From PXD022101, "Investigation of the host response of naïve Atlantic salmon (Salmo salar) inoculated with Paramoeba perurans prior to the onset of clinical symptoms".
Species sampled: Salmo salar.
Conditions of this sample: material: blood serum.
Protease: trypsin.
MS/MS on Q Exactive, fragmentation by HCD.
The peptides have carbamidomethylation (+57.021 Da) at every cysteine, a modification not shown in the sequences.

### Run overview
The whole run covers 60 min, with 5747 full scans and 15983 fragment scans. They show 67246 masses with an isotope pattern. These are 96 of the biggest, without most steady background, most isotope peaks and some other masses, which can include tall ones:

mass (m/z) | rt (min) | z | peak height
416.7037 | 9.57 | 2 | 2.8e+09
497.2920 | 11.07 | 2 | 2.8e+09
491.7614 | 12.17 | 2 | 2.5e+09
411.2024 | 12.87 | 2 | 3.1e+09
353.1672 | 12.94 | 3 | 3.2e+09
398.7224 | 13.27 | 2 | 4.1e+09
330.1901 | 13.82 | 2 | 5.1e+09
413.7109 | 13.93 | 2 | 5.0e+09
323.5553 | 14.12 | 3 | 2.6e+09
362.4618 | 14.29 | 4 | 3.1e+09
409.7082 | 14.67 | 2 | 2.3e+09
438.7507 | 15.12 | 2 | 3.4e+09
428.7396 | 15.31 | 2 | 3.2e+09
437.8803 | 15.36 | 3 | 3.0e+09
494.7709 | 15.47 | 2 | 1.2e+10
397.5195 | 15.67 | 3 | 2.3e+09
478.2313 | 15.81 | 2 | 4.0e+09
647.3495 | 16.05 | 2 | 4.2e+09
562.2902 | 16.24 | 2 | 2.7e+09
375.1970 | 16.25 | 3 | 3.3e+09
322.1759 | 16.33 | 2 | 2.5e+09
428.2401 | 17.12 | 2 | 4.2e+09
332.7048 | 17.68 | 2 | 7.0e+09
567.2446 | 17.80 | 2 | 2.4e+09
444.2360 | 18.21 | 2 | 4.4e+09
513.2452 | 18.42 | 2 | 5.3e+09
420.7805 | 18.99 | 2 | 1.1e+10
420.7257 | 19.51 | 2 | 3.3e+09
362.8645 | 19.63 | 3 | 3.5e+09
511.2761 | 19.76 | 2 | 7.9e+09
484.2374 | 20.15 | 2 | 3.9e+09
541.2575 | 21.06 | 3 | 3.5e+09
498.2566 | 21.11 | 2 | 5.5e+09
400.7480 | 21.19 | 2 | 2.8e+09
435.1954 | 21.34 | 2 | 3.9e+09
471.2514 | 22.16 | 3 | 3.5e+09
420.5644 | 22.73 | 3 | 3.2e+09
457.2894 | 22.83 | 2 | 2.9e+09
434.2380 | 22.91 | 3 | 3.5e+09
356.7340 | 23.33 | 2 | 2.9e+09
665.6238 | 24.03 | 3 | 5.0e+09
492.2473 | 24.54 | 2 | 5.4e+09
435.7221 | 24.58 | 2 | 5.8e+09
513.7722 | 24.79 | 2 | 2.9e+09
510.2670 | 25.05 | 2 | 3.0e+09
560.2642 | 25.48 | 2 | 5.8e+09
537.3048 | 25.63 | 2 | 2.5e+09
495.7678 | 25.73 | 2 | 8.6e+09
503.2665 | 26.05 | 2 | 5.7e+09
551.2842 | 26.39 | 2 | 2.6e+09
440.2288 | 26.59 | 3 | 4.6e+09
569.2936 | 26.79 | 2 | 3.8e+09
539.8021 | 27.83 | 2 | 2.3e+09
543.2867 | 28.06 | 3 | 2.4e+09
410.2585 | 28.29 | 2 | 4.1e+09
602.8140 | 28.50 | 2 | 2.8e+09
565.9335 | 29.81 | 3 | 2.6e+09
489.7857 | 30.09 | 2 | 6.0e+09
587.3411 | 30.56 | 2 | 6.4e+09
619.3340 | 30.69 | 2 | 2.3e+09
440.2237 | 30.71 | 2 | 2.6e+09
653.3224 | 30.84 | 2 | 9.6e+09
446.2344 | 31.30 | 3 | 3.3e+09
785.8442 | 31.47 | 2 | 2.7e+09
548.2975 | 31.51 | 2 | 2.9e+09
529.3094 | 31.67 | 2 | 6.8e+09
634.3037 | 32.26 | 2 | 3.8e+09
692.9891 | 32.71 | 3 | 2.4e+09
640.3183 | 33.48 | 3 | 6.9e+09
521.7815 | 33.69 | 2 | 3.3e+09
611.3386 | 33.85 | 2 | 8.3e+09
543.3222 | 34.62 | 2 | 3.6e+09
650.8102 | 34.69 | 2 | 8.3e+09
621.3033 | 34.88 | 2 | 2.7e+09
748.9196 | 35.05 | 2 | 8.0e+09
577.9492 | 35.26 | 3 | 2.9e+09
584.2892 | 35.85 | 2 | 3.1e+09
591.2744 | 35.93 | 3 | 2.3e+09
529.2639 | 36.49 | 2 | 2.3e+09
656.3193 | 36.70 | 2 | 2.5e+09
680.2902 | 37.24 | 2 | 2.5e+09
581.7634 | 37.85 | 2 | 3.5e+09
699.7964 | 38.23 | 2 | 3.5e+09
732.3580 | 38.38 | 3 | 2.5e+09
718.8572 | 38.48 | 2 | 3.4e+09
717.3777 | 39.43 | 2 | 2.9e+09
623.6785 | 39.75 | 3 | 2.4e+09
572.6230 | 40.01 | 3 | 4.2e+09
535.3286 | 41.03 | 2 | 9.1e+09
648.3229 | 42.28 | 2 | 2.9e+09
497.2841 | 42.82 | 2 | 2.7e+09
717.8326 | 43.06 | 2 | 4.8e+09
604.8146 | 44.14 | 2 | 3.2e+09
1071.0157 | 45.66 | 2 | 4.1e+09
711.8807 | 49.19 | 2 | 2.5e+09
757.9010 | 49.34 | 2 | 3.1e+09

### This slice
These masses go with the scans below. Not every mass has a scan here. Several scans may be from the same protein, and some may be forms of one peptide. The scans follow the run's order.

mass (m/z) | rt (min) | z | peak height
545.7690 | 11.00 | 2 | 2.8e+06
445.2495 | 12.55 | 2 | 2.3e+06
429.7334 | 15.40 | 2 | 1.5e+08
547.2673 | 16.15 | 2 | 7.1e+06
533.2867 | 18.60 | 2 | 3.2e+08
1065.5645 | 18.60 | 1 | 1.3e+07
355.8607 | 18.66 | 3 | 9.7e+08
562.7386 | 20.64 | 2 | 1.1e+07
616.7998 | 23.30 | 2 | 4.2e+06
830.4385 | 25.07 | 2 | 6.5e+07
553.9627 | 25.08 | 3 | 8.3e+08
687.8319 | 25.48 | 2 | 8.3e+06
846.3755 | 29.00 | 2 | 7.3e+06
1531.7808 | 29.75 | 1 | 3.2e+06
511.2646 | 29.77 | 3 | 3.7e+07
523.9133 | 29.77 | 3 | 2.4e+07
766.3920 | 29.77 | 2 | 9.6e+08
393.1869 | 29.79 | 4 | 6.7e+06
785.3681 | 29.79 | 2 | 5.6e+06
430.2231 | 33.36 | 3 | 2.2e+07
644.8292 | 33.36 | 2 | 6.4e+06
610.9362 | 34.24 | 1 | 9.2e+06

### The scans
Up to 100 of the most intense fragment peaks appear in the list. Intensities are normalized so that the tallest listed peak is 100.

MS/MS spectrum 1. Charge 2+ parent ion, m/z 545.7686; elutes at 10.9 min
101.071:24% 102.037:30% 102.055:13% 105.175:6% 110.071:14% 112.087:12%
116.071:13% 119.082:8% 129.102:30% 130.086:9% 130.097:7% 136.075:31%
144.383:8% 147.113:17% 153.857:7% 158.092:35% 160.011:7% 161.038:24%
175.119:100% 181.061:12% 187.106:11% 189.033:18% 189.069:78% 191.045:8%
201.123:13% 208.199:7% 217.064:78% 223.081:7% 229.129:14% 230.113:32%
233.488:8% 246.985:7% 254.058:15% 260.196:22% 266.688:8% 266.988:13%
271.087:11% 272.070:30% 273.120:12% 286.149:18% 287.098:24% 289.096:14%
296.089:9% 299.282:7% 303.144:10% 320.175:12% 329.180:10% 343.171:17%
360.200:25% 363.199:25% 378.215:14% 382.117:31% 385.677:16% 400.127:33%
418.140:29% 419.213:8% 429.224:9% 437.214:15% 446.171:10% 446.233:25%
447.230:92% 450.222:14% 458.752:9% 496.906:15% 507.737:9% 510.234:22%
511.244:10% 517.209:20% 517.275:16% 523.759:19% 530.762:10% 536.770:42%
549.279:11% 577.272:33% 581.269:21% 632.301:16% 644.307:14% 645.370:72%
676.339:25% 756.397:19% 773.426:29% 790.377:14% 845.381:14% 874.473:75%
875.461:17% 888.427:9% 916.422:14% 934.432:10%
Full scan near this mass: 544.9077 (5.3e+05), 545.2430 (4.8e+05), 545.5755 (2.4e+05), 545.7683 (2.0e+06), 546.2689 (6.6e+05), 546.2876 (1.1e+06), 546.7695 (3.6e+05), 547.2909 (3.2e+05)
Annotation: 175.119 y1+ | 360.200 y4+ | 447.230 y5+ | 645.370 y7+ | 773.426 y8+ | 874.473 y9+ | 217.064 b2+ | 446.171 b4+ | 644.307 b6+ | 845.381 b9+ | 916.422 b10+ | 158.092 y1-NH3+ | 229.129 y2-NH3+ | 286.149 y3-NH3+ | 343.171 y4-NH3+ | 429.224 y5-H2O+ | 756.397 y8-NH3+ | 378.215 y8-H2O++ | 189.069 a2+ | 888.427 a10+ | 187.106 int VS | 230.113 int TQ | 273.120 int SGGA | 329.180 int TQV | 101.071 immonium Q | 112.087 immonium R-NH3
Leading candidate: M[Oxidation]S[Dehydrated]TQVVSGGAR (high, 90%)
From: Alpha-2-HS-glycoprotein 2 (ahsg2, A0A1S3R078)

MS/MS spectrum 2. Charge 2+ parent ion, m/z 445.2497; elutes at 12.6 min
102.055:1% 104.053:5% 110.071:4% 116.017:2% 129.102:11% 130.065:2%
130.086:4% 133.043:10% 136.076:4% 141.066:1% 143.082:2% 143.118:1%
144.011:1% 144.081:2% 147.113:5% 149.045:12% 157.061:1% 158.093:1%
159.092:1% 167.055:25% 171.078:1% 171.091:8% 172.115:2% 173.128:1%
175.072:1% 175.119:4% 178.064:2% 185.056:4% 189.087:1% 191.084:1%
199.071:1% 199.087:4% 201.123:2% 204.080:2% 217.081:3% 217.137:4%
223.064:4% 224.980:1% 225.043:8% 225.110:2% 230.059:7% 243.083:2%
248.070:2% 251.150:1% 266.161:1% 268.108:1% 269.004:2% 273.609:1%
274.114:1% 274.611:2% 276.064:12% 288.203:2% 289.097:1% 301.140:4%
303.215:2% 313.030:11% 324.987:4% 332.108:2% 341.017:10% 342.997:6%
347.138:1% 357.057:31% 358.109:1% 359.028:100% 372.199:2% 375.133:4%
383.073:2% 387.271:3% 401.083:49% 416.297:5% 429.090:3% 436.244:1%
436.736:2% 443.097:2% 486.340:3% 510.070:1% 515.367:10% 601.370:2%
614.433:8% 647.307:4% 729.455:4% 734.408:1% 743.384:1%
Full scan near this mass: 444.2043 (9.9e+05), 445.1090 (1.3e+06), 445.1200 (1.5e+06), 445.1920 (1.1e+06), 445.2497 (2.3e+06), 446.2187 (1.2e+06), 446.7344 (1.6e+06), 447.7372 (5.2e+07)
Annotation: 147.113 y1+ | 303.215 y2+ | 416.297 y3+ | 515.367 y4+ | 614.433 y5+ | 729.455 y6+ | 276.064 b2+ | 375.133 b3+ | 743.384 b6+ | 372.199 b6++ | 129.102 y1-H2O+ | 130.086 y1-NH3+ | 133.043 a1+ | 248.070 a2+ | 347.138 a3+ | 436.244 precursor-H2O++ | 436.736 precursor-NH3++
Leading candidate: CDVVLRK (very high, 99%)
From: Alpha-2-HS-glycoprotein 2 (ahsg2, A0A1S3R078)

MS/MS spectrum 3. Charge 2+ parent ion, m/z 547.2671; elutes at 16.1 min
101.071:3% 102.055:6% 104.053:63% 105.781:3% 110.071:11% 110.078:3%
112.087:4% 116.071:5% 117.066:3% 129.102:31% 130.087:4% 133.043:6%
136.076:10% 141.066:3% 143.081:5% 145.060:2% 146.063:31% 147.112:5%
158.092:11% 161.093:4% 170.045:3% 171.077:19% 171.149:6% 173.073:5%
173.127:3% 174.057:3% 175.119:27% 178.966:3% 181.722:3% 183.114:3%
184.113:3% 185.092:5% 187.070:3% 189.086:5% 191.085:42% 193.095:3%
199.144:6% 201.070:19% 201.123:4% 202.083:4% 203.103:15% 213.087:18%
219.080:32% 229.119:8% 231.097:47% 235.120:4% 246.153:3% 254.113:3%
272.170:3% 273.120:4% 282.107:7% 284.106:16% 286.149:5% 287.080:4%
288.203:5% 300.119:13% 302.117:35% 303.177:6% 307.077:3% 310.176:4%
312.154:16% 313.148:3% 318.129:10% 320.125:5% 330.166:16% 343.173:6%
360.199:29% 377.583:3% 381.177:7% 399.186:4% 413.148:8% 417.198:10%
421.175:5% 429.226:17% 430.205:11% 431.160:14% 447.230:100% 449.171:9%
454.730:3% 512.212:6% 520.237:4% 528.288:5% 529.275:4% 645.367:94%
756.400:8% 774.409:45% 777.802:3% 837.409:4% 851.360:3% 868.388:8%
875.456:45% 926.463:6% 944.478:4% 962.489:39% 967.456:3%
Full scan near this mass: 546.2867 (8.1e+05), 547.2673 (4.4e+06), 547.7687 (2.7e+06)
Against scan 1, this peptide measures about 3.00 Da heavier. The peaks in common include scan 1's y1+, y4+, y5+ and y7+. Moved by the same mass: scan 1's b4+ to 449.171.
Annotation: 175.119 y1+ | 246.153 y2+ | 303.177 y3+ | 360.199 y4+ | 447.230 y5+ | 645.367 y7+ | 774.409 y8+ | 875.456 y9+ | 962.489 y10+ | 219.080 b2+ | 320.125 b3+ | 449.171 b4+ | 158.092 y1-NH3+ | 286.149 y3-NH3+ | 343.173 y4-NH3+ | 430.205 y5-NH3+ | 528.288 y6-H2O+ | 529.275 y6-NH3+ | 756.400 y8-H2O+ | 944.478 y10-H2O+ | 201.070 b2-H2O+ | 302.117 b3-H2O+ | 431.160 b4-H2O+ | 191.085 a2+ | 421.175 a4+ | 117.066 int SG-CO | 145.060 int SG | 161.093 int ST-CO | 171.077 int ST-H2O | 171.149 int VV-CO | 189.086 int ST | 199.144 int VV | 201.123 int Q[Deamidated]V-CO | 202.083 int SGG | 203.103 int TQ[Deamidated]-CO | 213.087 int TQ[Deamidated]-H2O | 229.119 int Q[Deamidated]V | 231.097 int TQ[Deamidated] | 273.120 int SGGA | 300.119 int STQ[Deamidated]-H2O | 312.154 int TQ[Deamidated]V-H2O | 318.129 int STQ[Deamidated] | 330.166 int TQ[Deamidated]V | 417.198 int STQ[Deamidated]V | 104.053 immonium M | 112.087 immonium R-NH3
Leading candidate: MSTQ[Deamidated]VVSGGAR (very high, 99%)
From: Alpha-2-HS-glycoprotein 2 (ahsg2, A0A1S3R078)

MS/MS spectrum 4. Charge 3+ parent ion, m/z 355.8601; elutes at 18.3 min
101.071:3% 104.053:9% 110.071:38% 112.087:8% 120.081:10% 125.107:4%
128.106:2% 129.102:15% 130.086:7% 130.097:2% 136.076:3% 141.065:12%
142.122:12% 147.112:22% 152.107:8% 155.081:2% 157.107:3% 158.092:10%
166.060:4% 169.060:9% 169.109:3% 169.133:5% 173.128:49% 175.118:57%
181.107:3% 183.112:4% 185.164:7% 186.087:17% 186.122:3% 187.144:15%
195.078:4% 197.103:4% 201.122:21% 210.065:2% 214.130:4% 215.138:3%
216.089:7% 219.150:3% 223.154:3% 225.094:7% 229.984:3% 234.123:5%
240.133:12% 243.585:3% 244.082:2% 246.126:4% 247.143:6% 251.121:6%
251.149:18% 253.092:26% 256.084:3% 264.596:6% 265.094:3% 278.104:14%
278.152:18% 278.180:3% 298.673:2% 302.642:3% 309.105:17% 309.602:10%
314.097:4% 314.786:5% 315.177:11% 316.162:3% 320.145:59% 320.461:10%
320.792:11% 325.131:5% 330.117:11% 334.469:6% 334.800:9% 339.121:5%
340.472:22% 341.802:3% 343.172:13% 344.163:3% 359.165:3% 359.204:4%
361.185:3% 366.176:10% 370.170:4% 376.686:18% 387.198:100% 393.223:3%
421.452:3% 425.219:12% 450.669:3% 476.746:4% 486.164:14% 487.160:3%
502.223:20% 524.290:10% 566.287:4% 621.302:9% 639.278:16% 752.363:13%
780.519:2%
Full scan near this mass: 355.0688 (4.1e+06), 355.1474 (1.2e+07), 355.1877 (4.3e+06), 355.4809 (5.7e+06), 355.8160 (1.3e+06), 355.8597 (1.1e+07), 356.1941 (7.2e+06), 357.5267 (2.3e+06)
Annotation: 175.118 y1+ | 387.198 y3+ | 502.223 y4+ | 639.278 y5+ | 320.145 y5++ | 752.363 y6+ | 376.686 y6++ | 476.746 y8++ | 215.138 b2+ | 157.107 y1-H2O+ | 158.092 y1-NH3+ | 370.170 y3-NH3+ | 187.144 a2+ | 366.176 int LHD | 110.071 immonium H | 112.087 immonium R-NH3
Leading candidate: LTVLHDPDR (very high, 99%)
From: Alpha-2-HS-glycoprotein 2 (ahsg2, A0A1S3R078)

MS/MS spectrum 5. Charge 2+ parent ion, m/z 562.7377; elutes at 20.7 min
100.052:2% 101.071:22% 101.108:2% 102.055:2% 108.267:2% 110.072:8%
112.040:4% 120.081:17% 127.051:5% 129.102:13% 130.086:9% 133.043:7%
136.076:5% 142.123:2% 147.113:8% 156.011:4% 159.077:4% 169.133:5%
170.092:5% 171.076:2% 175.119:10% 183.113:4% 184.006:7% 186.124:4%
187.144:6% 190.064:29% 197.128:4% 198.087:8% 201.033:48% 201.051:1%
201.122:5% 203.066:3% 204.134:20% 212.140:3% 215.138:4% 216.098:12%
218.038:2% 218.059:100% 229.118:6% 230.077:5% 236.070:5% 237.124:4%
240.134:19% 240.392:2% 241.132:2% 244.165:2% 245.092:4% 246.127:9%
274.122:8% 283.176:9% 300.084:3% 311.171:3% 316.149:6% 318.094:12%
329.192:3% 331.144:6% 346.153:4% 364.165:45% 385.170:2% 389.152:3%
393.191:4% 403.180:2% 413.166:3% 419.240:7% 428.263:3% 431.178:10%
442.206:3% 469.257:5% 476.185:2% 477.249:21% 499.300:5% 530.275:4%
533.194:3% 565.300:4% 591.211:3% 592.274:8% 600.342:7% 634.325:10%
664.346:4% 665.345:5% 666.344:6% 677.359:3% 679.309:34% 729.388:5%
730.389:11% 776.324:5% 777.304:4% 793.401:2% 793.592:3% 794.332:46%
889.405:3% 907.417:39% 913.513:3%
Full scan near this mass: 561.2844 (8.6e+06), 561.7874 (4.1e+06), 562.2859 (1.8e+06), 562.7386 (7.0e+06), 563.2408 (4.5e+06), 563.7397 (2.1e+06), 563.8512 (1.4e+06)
Annotation: 147.113 y1+ | 204.134 y2+ | 364.165 y3+ | 477.249 y4+ | 592.274 y5+ | 679.309 y6+ | 794.332 y7+ | 907.417 y8+ | 218.059 b2+ | 331.144 b3+ | 129.102 y1-H2O+ | 130.086 y1-NH3+ | 186.124 y2-H2O+ | 346.153 y3-H2O+ | 776.324 y7-H2O+ | 777.304 y7-NH3+ | 889.405 y8-H2O+ | 190.064 a2+ | 201.122 int LD-CO | 203.066 int DS | 229.118 int LD | 246.127 int CL-CO | 274.122 int CL | 300.084 int DSD-H2O | 316.149 int LDS | 318.094 int DSD | 389.152 int CLD | 431.178 int LDSD | 101.108 immonium K | 133.043 immonium C(cam)
Leading candidate: GCLDSDLCGK (very high, 99%)
From: Ly-6/neurotoxin-like protein 1 (LOC106588214, A0A1S3PXP4)

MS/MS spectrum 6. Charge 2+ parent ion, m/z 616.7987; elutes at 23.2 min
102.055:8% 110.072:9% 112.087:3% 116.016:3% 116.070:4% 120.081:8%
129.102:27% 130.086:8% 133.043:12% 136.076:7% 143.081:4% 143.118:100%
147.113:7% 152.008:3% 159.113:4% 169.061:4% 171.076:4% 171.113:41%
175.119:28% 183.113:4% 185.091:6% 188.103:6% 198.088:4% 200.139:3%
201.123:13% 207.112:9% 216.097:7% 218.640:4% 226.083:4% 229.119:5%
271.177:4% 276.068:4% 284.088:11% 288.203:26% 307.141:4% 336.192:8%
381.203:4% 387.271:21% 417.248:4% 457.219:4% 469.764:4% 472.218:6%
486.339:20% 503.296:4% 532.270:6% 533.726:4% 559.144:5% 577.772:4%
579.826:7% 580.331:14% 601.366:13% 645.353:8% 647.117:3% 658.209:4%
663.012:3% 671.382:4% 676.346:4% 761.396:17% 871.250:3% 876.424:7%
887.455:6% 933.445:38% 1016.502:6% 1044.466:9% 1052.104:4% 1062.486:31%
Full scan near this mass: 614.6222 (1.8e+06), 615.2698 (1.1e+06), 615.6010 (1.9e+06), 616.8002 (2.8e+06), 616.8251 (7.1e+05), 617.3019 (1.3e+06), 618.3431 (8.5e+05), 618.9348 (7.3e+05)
Annotation: 175.119 y1+ | 288.203 y2+ | 387.271 y3+ | 486.339 y4+ | 601.366 y5+ | 761.396 y6+ | 381.203 y6++ | 876.424 y7+ | 933.445 y8+ | 1062.486 y9+ | 171.113 b2+ | 271.177 y2-NH3+ | 143.118 a2+ | 201.123 int VE-CO | 229.119 int VE | 102.055 immonium E | 112.087 immonium R-NH3 | 133.043 immonium C(cam)
Leading candidate: AVEGDCDVVLR (very high, 99%)
From: Alpha-2-HS-glycoprotein 2 (ahsg2, A0A1S3R078)

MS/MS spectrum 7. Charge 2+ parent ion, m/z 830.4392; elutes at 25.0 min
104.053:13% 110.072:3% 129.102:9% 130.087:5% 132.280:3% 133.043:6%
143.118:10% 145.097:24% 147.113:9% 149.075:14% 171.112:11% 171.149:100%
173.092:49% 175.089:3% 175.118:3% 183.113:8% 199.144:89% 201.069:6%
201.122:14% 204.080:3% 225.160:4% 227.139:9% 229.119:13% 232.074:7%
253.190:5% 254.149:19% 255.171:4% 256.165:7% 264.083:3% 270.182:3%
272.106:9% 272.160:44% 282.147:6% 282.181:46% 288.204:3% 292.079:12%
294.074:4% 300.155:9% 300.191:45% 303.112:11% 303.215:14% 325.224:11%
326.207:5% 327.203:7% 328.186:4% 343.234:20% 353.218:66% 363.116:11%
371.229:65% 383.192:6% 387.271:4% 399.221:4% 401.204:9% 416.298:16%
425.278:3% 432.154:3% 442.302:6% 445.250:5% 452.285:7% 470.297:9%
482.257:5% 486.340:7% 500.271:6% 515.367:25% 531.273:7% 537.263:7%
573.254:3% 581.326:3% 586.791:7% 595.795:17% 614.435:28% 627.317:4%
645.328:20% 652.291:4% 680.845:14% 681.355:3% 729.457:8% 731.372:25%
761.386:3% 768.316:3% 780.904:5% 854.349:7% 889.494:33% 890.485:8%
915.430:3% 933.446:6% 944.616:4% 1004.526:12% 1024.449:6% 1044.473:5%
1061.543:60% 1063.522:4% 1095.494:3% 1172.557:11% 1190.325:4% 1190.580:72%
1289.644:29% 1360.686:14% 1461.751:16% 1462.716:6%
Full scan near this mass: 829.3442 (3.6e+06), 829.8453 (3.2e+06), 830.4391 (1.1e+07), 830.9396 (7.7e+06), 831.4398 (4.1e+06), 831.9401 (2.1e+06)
Compared with scan 2, this peptide measures about 770.38 Da heavier. The peaks in common include scan 2's y1+, y2+, y3+, y4+, y5+ and y6+.
Annotation: 147.113 y1+ | 303.215 y2+ | 416.298 y3+ | 515.367 y4+ | 614.435 y5+ | 729.457 y6+ | 889.494 y7+ | 445.250 y7++ | 1004.526 y8+ | 1061.543 y9+ | 531.273 y9++ | 1190.580 y10+ | 595.795 y10++ | 1289.644 y11+ | 645.328 y11++ | 1360.686 y12+ | 680.845 y12++ | 1461.751 y13+ | 731.372 y13++ | 780.904 y14++ | 199.144 b2+ | 300.191 b3+ | 371.229 b4+ | 470.297 b5+ | 129.102 y1-H2O+ | 130.087 y1-NH3+ | 586.791 y10-H2O++ | 282.181 b3-H2O+ | 353.218 b4-H2O+ | 452.285 b5-H2O+ | 581.326 b6-H2O+ | 171.149 a2+ | 343.234 a4+ | 442.302 a5+ | 143.118 int AV-CO | 145.097 int TA-CO | 171.112 int AV | 173.092 int TA | 183.113 int VT-H2O | 201.122 int VT | 229.119 int VE | 254.149 int VTA-H2O | 272.160 int VTA | 282.147 int AVE-H2O | 300.155 int AVE | 401.204 int TAVE | 133.043 immonium C(cam)
Leading candidate: VVTAVEGDCDVVLRK (very high, 99%)
From: Alpha-2-HS-glycoprotein 2 (ahsg2, A0A1S3R078)
Likely interfering peptide: MCAAEAAVSDDNFEK (2+), giving 292.079 b2+ | 363.116 b3+ | 537.263 y4+ | 652.291 y5+ | 854.349 y7+ | 1095.494 y10+

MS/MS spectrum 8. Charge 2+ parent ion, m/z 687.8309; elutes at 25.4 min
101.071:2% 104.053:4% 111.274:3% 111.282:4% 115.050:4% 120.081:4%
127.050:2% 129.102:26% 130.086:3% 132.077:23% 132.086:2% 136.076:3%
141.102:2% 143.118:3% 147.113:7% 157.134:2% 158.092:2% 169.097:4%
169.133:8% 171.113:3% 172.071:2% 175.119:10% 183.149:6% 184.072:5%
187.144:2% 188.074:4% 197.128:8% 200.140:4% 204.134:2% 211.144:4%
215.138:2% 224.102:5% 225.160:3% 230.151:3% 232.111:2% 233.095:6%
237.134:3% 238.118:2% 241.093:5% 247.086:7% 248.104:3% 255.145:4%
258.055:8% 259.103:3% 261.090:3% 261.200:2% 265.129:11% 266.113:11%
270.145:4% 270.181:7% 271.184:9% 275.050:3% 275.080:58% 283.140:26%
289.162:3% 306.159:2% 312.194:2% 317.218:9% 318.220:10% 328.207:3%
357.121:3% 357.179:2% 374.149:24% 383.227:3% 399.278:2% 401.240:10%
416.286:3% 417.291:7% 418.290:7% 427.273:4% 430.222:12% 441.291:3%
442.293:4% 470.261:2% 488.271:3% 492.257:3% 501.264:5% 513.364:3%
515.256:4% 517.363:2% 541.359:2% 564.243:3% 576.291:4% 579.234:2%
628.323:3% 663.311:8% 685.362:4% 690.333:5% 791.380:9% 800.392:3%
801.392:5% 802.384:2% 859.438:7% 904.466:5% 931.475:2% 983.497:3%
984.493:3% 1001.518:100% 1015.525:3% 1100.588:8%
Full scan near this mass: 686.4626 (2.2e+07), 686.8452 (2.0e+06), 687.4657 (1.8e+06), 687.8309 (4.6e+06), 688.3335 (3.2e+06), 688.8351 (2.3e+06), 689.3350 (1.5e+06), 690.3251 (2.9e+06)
Annotation: 175.119 y1+ | 576.291 y5+ | 690.333 y6+ | 791.380 y7+ | 904.466 y8+ | 1001.518 y9+ | 501.264 y9++ | 1100.588 y10+ | 275.080 b2+ | 374.149 b3+ | 158.092 y1-NH3+ | 984.493 y9-NH3+ | 492.257 y9-H2O++ | 258.055 b2-NH3+ | 357.121 b3-NH3+ | 247.086 a2+ | 101.071 immonium Q | 104.053 immonium M
Leading candidate: NCVPLTNAMAQR (very high, 99%)
From: Alpha-2-HS-glycoprotein 2 (ahsg2, A0A1S3R078)

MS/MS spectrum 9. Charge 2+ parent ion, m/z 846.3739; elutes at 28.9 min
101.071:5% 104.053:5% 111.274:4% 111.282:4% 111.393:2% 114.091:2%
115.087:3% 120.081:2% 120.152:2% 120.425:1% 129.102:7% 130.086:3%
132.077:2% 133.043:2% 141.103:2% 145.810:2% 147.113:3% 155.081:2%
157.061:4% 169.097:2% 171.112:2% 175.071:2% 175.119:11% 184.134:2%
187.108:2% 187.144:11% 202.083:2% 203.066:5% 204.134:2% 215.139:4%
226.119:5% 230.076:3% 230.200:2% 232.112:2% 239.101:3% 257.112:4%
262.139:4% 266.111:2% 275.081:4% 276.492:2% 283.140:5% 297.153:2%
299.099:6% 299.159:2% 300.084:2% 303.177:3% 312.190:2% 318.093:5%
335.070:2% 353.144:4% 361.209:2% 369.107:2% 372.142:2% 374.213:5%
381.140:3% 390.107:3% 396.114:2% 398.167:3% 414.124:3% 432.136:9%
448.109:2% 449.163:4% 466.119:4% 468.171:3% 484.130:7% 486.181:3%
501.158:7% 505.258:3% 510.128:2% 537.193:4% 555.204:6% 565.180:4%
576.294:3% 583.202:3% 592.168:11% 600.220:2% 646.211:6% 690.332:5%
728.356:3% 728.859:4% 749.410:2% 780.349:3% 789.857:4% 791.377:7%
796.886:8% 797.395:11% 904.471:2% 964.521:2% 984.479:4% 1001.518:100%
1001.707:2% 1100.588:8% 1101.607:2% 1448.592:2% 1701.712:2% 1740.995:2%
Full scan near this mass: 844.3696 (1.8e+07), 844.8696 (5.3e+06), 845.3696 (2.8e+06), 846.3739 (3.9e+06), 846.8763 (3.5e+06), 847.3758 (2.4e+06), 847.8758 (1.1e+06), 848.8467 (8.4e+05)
Against scan 8, the neutral mass is about 317.09 Da heavier. Recurring here: that scan's y1+, y5+, y6+, y7+, y8+, y9+ and y10+. Moved by the same mass: that scan's b2+ to 592.168 (b5+ here).
Annotation: 175.119 y1+ | 303.177 y2+ | 374.213 y3+ | 505.258 y4+ | 576.294 y5+ | 690.332 y6+ | 791.377 y7+ | 904.471 y8+ | 1001.518 y9+ | 1100.588 y10+ | 203.066 b2+ | 318.093 b3+ | 432.136 b4+ | 592.168 b5+ | 300.084 b3-H2O+ | 414.124 b4-H2O+ | 175.071 a2+ | 187.144 int LT-CO | 202.083 int DN-CO | 215.139 int LT | 230.076 int DN | 275.081 int NC | 312.190 int PLT | 390.107 int DNC | 101.071 immonium Q | 104.053 immonium M | 133.043 immonium C(cam)
Leading candidate: SDDNCVPLTNAMAQR (very high, 99%)
From: Alpha-2-HS-glycoprotein 2 (ahsg2, A0A1S3R078)

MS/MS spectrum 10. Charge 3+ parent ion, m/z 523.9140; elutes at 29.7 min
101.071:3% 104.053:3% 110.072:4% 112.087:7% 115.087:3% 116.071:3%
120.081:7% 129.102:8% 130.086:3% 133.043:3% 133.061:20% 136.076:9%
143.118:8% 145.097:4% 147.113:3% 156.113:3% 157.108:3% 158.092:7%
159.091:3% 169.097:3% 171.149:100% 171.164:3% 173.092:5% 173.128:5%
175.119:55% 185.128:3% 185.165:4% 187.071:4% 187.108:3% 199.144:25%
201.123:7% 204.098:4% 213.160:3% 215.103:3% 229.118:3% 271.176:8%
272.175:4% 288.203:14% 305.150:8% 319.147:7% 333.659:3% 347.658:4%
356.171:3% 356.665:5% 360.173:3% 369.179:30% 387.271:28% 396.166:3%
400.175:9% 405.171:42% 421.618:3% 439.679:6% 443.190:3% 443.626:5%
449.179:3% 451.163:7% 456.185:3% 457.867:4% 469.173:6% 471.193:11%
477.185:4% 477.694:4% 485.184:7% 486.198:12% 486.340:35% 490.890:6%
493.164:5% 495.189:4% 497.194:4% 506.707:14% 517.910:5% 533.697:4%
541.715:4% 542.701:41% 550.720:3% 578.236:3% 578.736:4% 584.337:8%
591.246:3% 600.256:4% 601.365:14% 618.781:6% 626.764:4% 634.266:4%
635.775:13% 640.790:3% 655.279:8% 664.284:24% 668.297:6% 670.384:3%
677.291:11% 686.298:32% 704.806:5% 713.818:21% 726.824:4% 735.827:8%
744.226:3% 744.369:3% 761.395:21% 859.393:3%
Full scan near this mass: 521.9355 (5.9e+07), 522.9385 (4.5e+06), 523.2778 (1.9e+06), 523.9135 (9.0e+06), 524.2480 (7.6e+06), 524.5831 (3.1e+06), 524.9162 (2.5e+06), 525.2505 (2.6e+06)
Against scan 7, this peptide measures about 90.14 Da lighter. The peaks in common include scan 7's b2+. Shifted by that mass, divided by the ion's charge: that scan's y9++ to 486.198 (y8++ here), y10++ to 550.720 (y9++ here), y11++ to 600.256 (y10++ here), y12++ to 635.775 (y11++ here), y13++ to 686.298 (y12++ here).
Annotation: 175.119 y1+ | 288.203 y2+ | 387.271 y3+ | 486.340 y4+ | 601.365 y5+ | 761.395 y6+ | 486.198 y8++ | 550.720 y9++ | 600.256 y10++ | 635.775 y11++ | 686.298 y12++ | 457.867 y12+++ | 735.827 y13++ | 490.890 y13+++ | 199.144 b2+ | 157.108 y1-H2O+ | 158.092 y1-NH3+ | 271.176 y2-NH3+ | 584.337 y5-NH3+ | 744.369 y6-NH3+ | 449.179 y7-NH3++ | 477.694 y8-NH3++ | 541.715 y9-H2O++ | 591.246 y10-H2O++ | 626.764 y11-H2O++ | 677.291 y12-H2O++ | 726.824 y13-H2O++ | 171.149 a2+ | 517.910 precursor-H2O+++ | 145.097 int TA-CO | 173.092 int TA | 173.128 int VT-CO | 185.165 int VL-CO | 187.071 int EG | 187.108 int DV-CO | 201.123 int VT | 213.160 int VL | 215.103 int DV | 229.118 int VE | 112.087 immonium R-NH3 | 133.043 immonium C(cam)
Leading candidate: VVTAVEGDCDVVLR and a potassium ion in place of a proton (+37.956 Da), position not fixed by the fragments (high, 90%)
From: Alpha-2-HS-glycoprotein 2 (ahsg2, A0A1S3R078)

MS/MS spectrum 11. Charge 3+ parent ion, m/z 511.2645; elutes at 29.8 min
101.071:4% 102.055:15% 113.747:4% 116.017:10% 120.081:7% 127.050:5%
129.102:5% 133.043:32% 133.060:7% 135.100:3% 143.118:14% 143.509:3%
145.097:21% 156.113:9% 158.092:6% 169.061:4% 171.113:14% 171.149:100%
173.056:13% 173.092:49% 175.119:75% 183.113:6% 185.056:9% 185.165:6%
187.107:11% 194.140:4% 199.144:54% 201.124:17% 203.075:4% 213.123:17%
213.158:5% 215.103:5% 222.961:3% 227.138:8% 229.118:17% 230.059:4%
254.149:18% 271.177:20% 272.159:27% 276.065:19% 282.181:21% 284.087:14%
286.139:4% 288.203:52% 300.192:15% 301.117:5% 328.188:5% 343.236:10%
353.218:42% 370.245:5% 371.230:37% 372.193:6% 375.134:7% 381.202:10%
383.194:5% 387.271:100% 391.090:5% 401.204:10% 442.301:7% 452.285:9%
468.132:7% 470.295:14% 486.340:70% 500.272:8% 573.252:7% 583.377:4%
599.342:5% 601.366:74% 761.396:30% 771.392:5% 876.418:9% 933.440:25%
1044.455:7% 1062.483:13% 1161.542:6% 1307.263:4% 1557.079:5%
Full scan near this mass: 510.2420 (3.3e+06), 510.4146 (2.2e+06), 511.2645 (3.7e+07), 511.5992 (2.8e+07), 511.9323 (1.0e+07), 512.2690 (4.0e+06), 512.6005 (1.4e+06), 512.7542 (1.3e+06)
Against scan 10, this peptide measures about 37.95 Da lighter. Recurring here: that scan's b2+, y1+, y2+, y3+, y4+, y5+ and y6+.
Annotation: 175.119 y1+ | 288.203 y2+ | 387.271 y3+ | 194.140 y3++ | 486.340 y4+ | 601.366 y5+ | 761.396 y6+ | 381.202 y6++ | 876.418 y7+ | 933.440 y8+ | 1062.483 y9+ | 1161.542 y10+ | 199.144 b2+ | 300.192 b3+ | 371.230 b4+ | 470.295 b5+ | 599.342 b6+ | 771.392 b8+ | 158.092 y1-NH3+ | 271.177 y2-NH3+ | 370.245 y3-NH3+ | 372.193 y6-H2O++ | 282.181 b3-H2O+ | 353.218 b4-H2O+ | 452.285 b5-H2O+ | 171.149 a2+ | 343.236 a4+ | 442.301 a5+ | 143.118 int AV-CO | 145.097 int TA-CO | 171.113 int AV | 173.056 int GD | 173.092 int TA | 183.113 int VT-H2O | 185.165 int VL-CO | 187.107 int DV-CO | 201.124 int VT | 213.158 int VL | 215.103 int DV | 229.118 int VE | 254.149 int VTA-H2O | 272.159 int VTA | 276.065 int DC | 286.139 int VEG | 375.134 int CDV | 391.090 int DCD | 401.204 int TAVE | 102.055 immonium E | 133.043 immonium C(cam)
Leading candidate: VVTAVEGDCDVVLR (very high, 99%)
From: Alpha-2-HS-glycoprotein 2 (ahsg2, A0A1S3R078)

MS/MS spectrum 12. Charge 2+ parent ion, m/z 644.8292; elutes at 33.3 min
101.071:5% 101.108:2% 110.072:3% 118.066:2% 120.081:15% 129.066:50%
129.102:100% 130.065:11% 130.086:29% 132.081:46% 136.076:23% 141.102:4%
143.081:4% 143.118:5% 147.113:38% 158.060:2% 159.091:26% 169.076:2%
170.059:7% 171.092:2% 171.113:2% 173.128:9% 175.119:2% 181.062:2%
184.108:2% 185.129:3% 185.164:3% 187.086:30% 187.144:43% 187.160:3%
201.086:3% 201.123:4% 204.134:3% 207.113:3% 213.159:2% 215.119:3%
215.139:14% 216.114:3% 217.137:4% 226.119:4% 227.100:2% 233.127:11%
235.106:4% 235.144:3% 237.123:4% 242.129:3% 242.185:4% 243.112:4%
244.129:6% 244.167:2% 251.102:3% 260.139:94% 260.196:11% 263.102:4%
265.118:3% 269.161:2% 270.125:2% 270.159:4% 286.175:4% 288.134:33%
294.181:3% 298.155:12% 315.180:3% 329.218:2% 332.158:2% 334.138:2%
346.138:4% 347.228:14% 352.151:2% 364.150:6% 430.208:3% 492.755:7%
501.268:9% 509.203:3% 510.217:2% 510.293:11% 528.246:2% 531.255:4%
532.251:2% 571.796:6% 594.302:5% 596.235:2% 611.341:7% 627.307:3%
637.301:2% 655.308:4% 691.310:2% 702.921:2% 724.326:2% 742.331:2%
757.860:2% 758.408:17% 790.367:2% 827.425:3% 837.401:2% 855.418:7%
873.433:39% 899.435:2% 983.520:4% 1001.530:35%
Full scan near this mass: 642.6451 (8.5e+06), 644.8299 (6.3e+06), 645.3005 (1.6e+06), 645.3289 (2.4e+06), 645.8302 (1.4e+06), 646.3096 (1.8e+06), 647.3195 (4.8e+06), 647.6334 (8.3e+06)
Annotation: 147.113 y1+ | 260.196 y2+ | 347.228 y3+ | 510.293 y4+ | 611.341 y5+ | 758.408 y6+ | 873.433 y7+ | 1001.530 y8+ | 501.268 y8++ | 594.302 y9++ | 288.134 b2+ | 531.255 b4+ | 129.102 y1-H2O+ | 130.086 y1-NH3+ | 242.185 y2-H2O+ | 329.218 y3-H2O+ | 855.418 y7-H2O+ | 983.520 y8-H2O+ | 492.755 y8-NH3++ | 270.125 b2-H2O+ | 260.139 a2+ | 173.128 int SL-CO | 201.123 int SL | 235.106 int DF-CO | 237.123 int TY-CO | 244.129 int KD | 251.102 int YS | 263.102 int DF | 265.118 int TY | 315.180 int WK | 334.138 int TYS-H2O | 346.138 int DFT-H2O | 352.151 int TYS | 364.150 int DFT | 430.208 int WKD | 101.108 immonium K | 120.081 immonium F | 136.076 immonium Y | 159.091 immonium W
Leading candidate: TWKDFTYSLK (very high, 99%)
From: Microfibril-associated glycoprotein 4 isoform X2 (LOC106591551, A0A1S3QFM1)

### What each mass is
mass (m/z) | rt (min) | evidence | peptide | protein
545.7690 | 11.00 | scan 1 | M[Oxidation]S[Dehydrated]TQVVSGGAR | ahsg2
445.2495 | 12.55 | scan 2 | CDVVLRK | ahsg2
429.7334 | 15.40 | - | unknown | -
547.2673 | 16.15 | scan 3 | MSTQ[Deamidated]VVSGGAR | ahsg2
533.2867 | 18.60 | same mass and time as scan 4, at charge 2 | LTVLHDPDR | ahsg2
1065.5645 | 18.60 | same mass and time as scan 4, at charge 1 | LTVLHDPDR | ahsg2
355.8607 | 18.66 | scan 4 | LTVLHDPDR | ahsg2
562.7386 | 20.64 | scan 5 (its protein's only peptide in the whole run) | GCLDSDLCGK | Ly-6/neurotoxin-like protein 1 (A0A1S3PXP4) (rests on one peptide)
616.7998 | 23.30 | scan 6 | AVEGDCDVVLR | ahsg2
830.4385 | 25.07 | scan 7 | VVTAVEGDCDVVLRK | ahsg2
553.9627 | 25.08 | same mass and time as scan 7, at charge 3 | VVTAVEGDCDVVLRK | ahsg2
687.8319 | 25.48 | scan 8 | NCVPLTNAMAQR | ahsg2
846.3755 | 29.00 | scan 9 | SDDNCVPLTNAMAQR | ahsg2
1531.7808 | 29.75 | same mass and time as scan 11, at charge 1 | VVTAVEGDCDVVLR | ahsg2
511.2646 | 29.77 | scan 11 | VVTAVEGDCDVVLR | ahsg2
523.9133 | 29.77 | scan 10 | VVTAVEGDCDVVLR with a potassium ion in place of a proton (+37.956 Da); the site is not settled | ahsg2
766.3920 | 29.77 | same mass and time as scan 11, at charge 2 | VVTAVEGDCDVVLR | ahsg2
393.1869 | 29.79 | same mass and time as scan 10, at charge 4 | VVTAVEGDCDVVLR with a potassium ion in place of a proton (+37.956 Da) (unlocalised) | ahsg2
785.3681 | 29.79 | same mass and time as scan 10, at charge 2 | VVTAVEGDCDVVLR, carrying a potassium ion in place of a proton (+37.956 Da) at an undetermined site | ahsg2
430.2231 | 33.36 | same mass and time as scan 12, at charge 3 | TWKDFTYSLK | Microfibril-associated glycoprotein 4 isoform X2 (A0A1S3QFM1)
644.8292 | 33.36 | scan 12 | TWKDFTYSLK | Microfibril-associated glycoprotein 4 isoform X2 (A0A1S3QFM1)
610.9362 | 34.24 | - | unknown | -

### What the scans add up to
- Scans 1, 2, 3, 4, 6, 7, 8, 9, 10 and 11: 8 peptides of Alpha-2-HS-glycoprotein 2 (ahsg2, A0A1S3R078). These scans cover residues 105-119, 184-194, 211-225 and 284-292 of its 378 residues.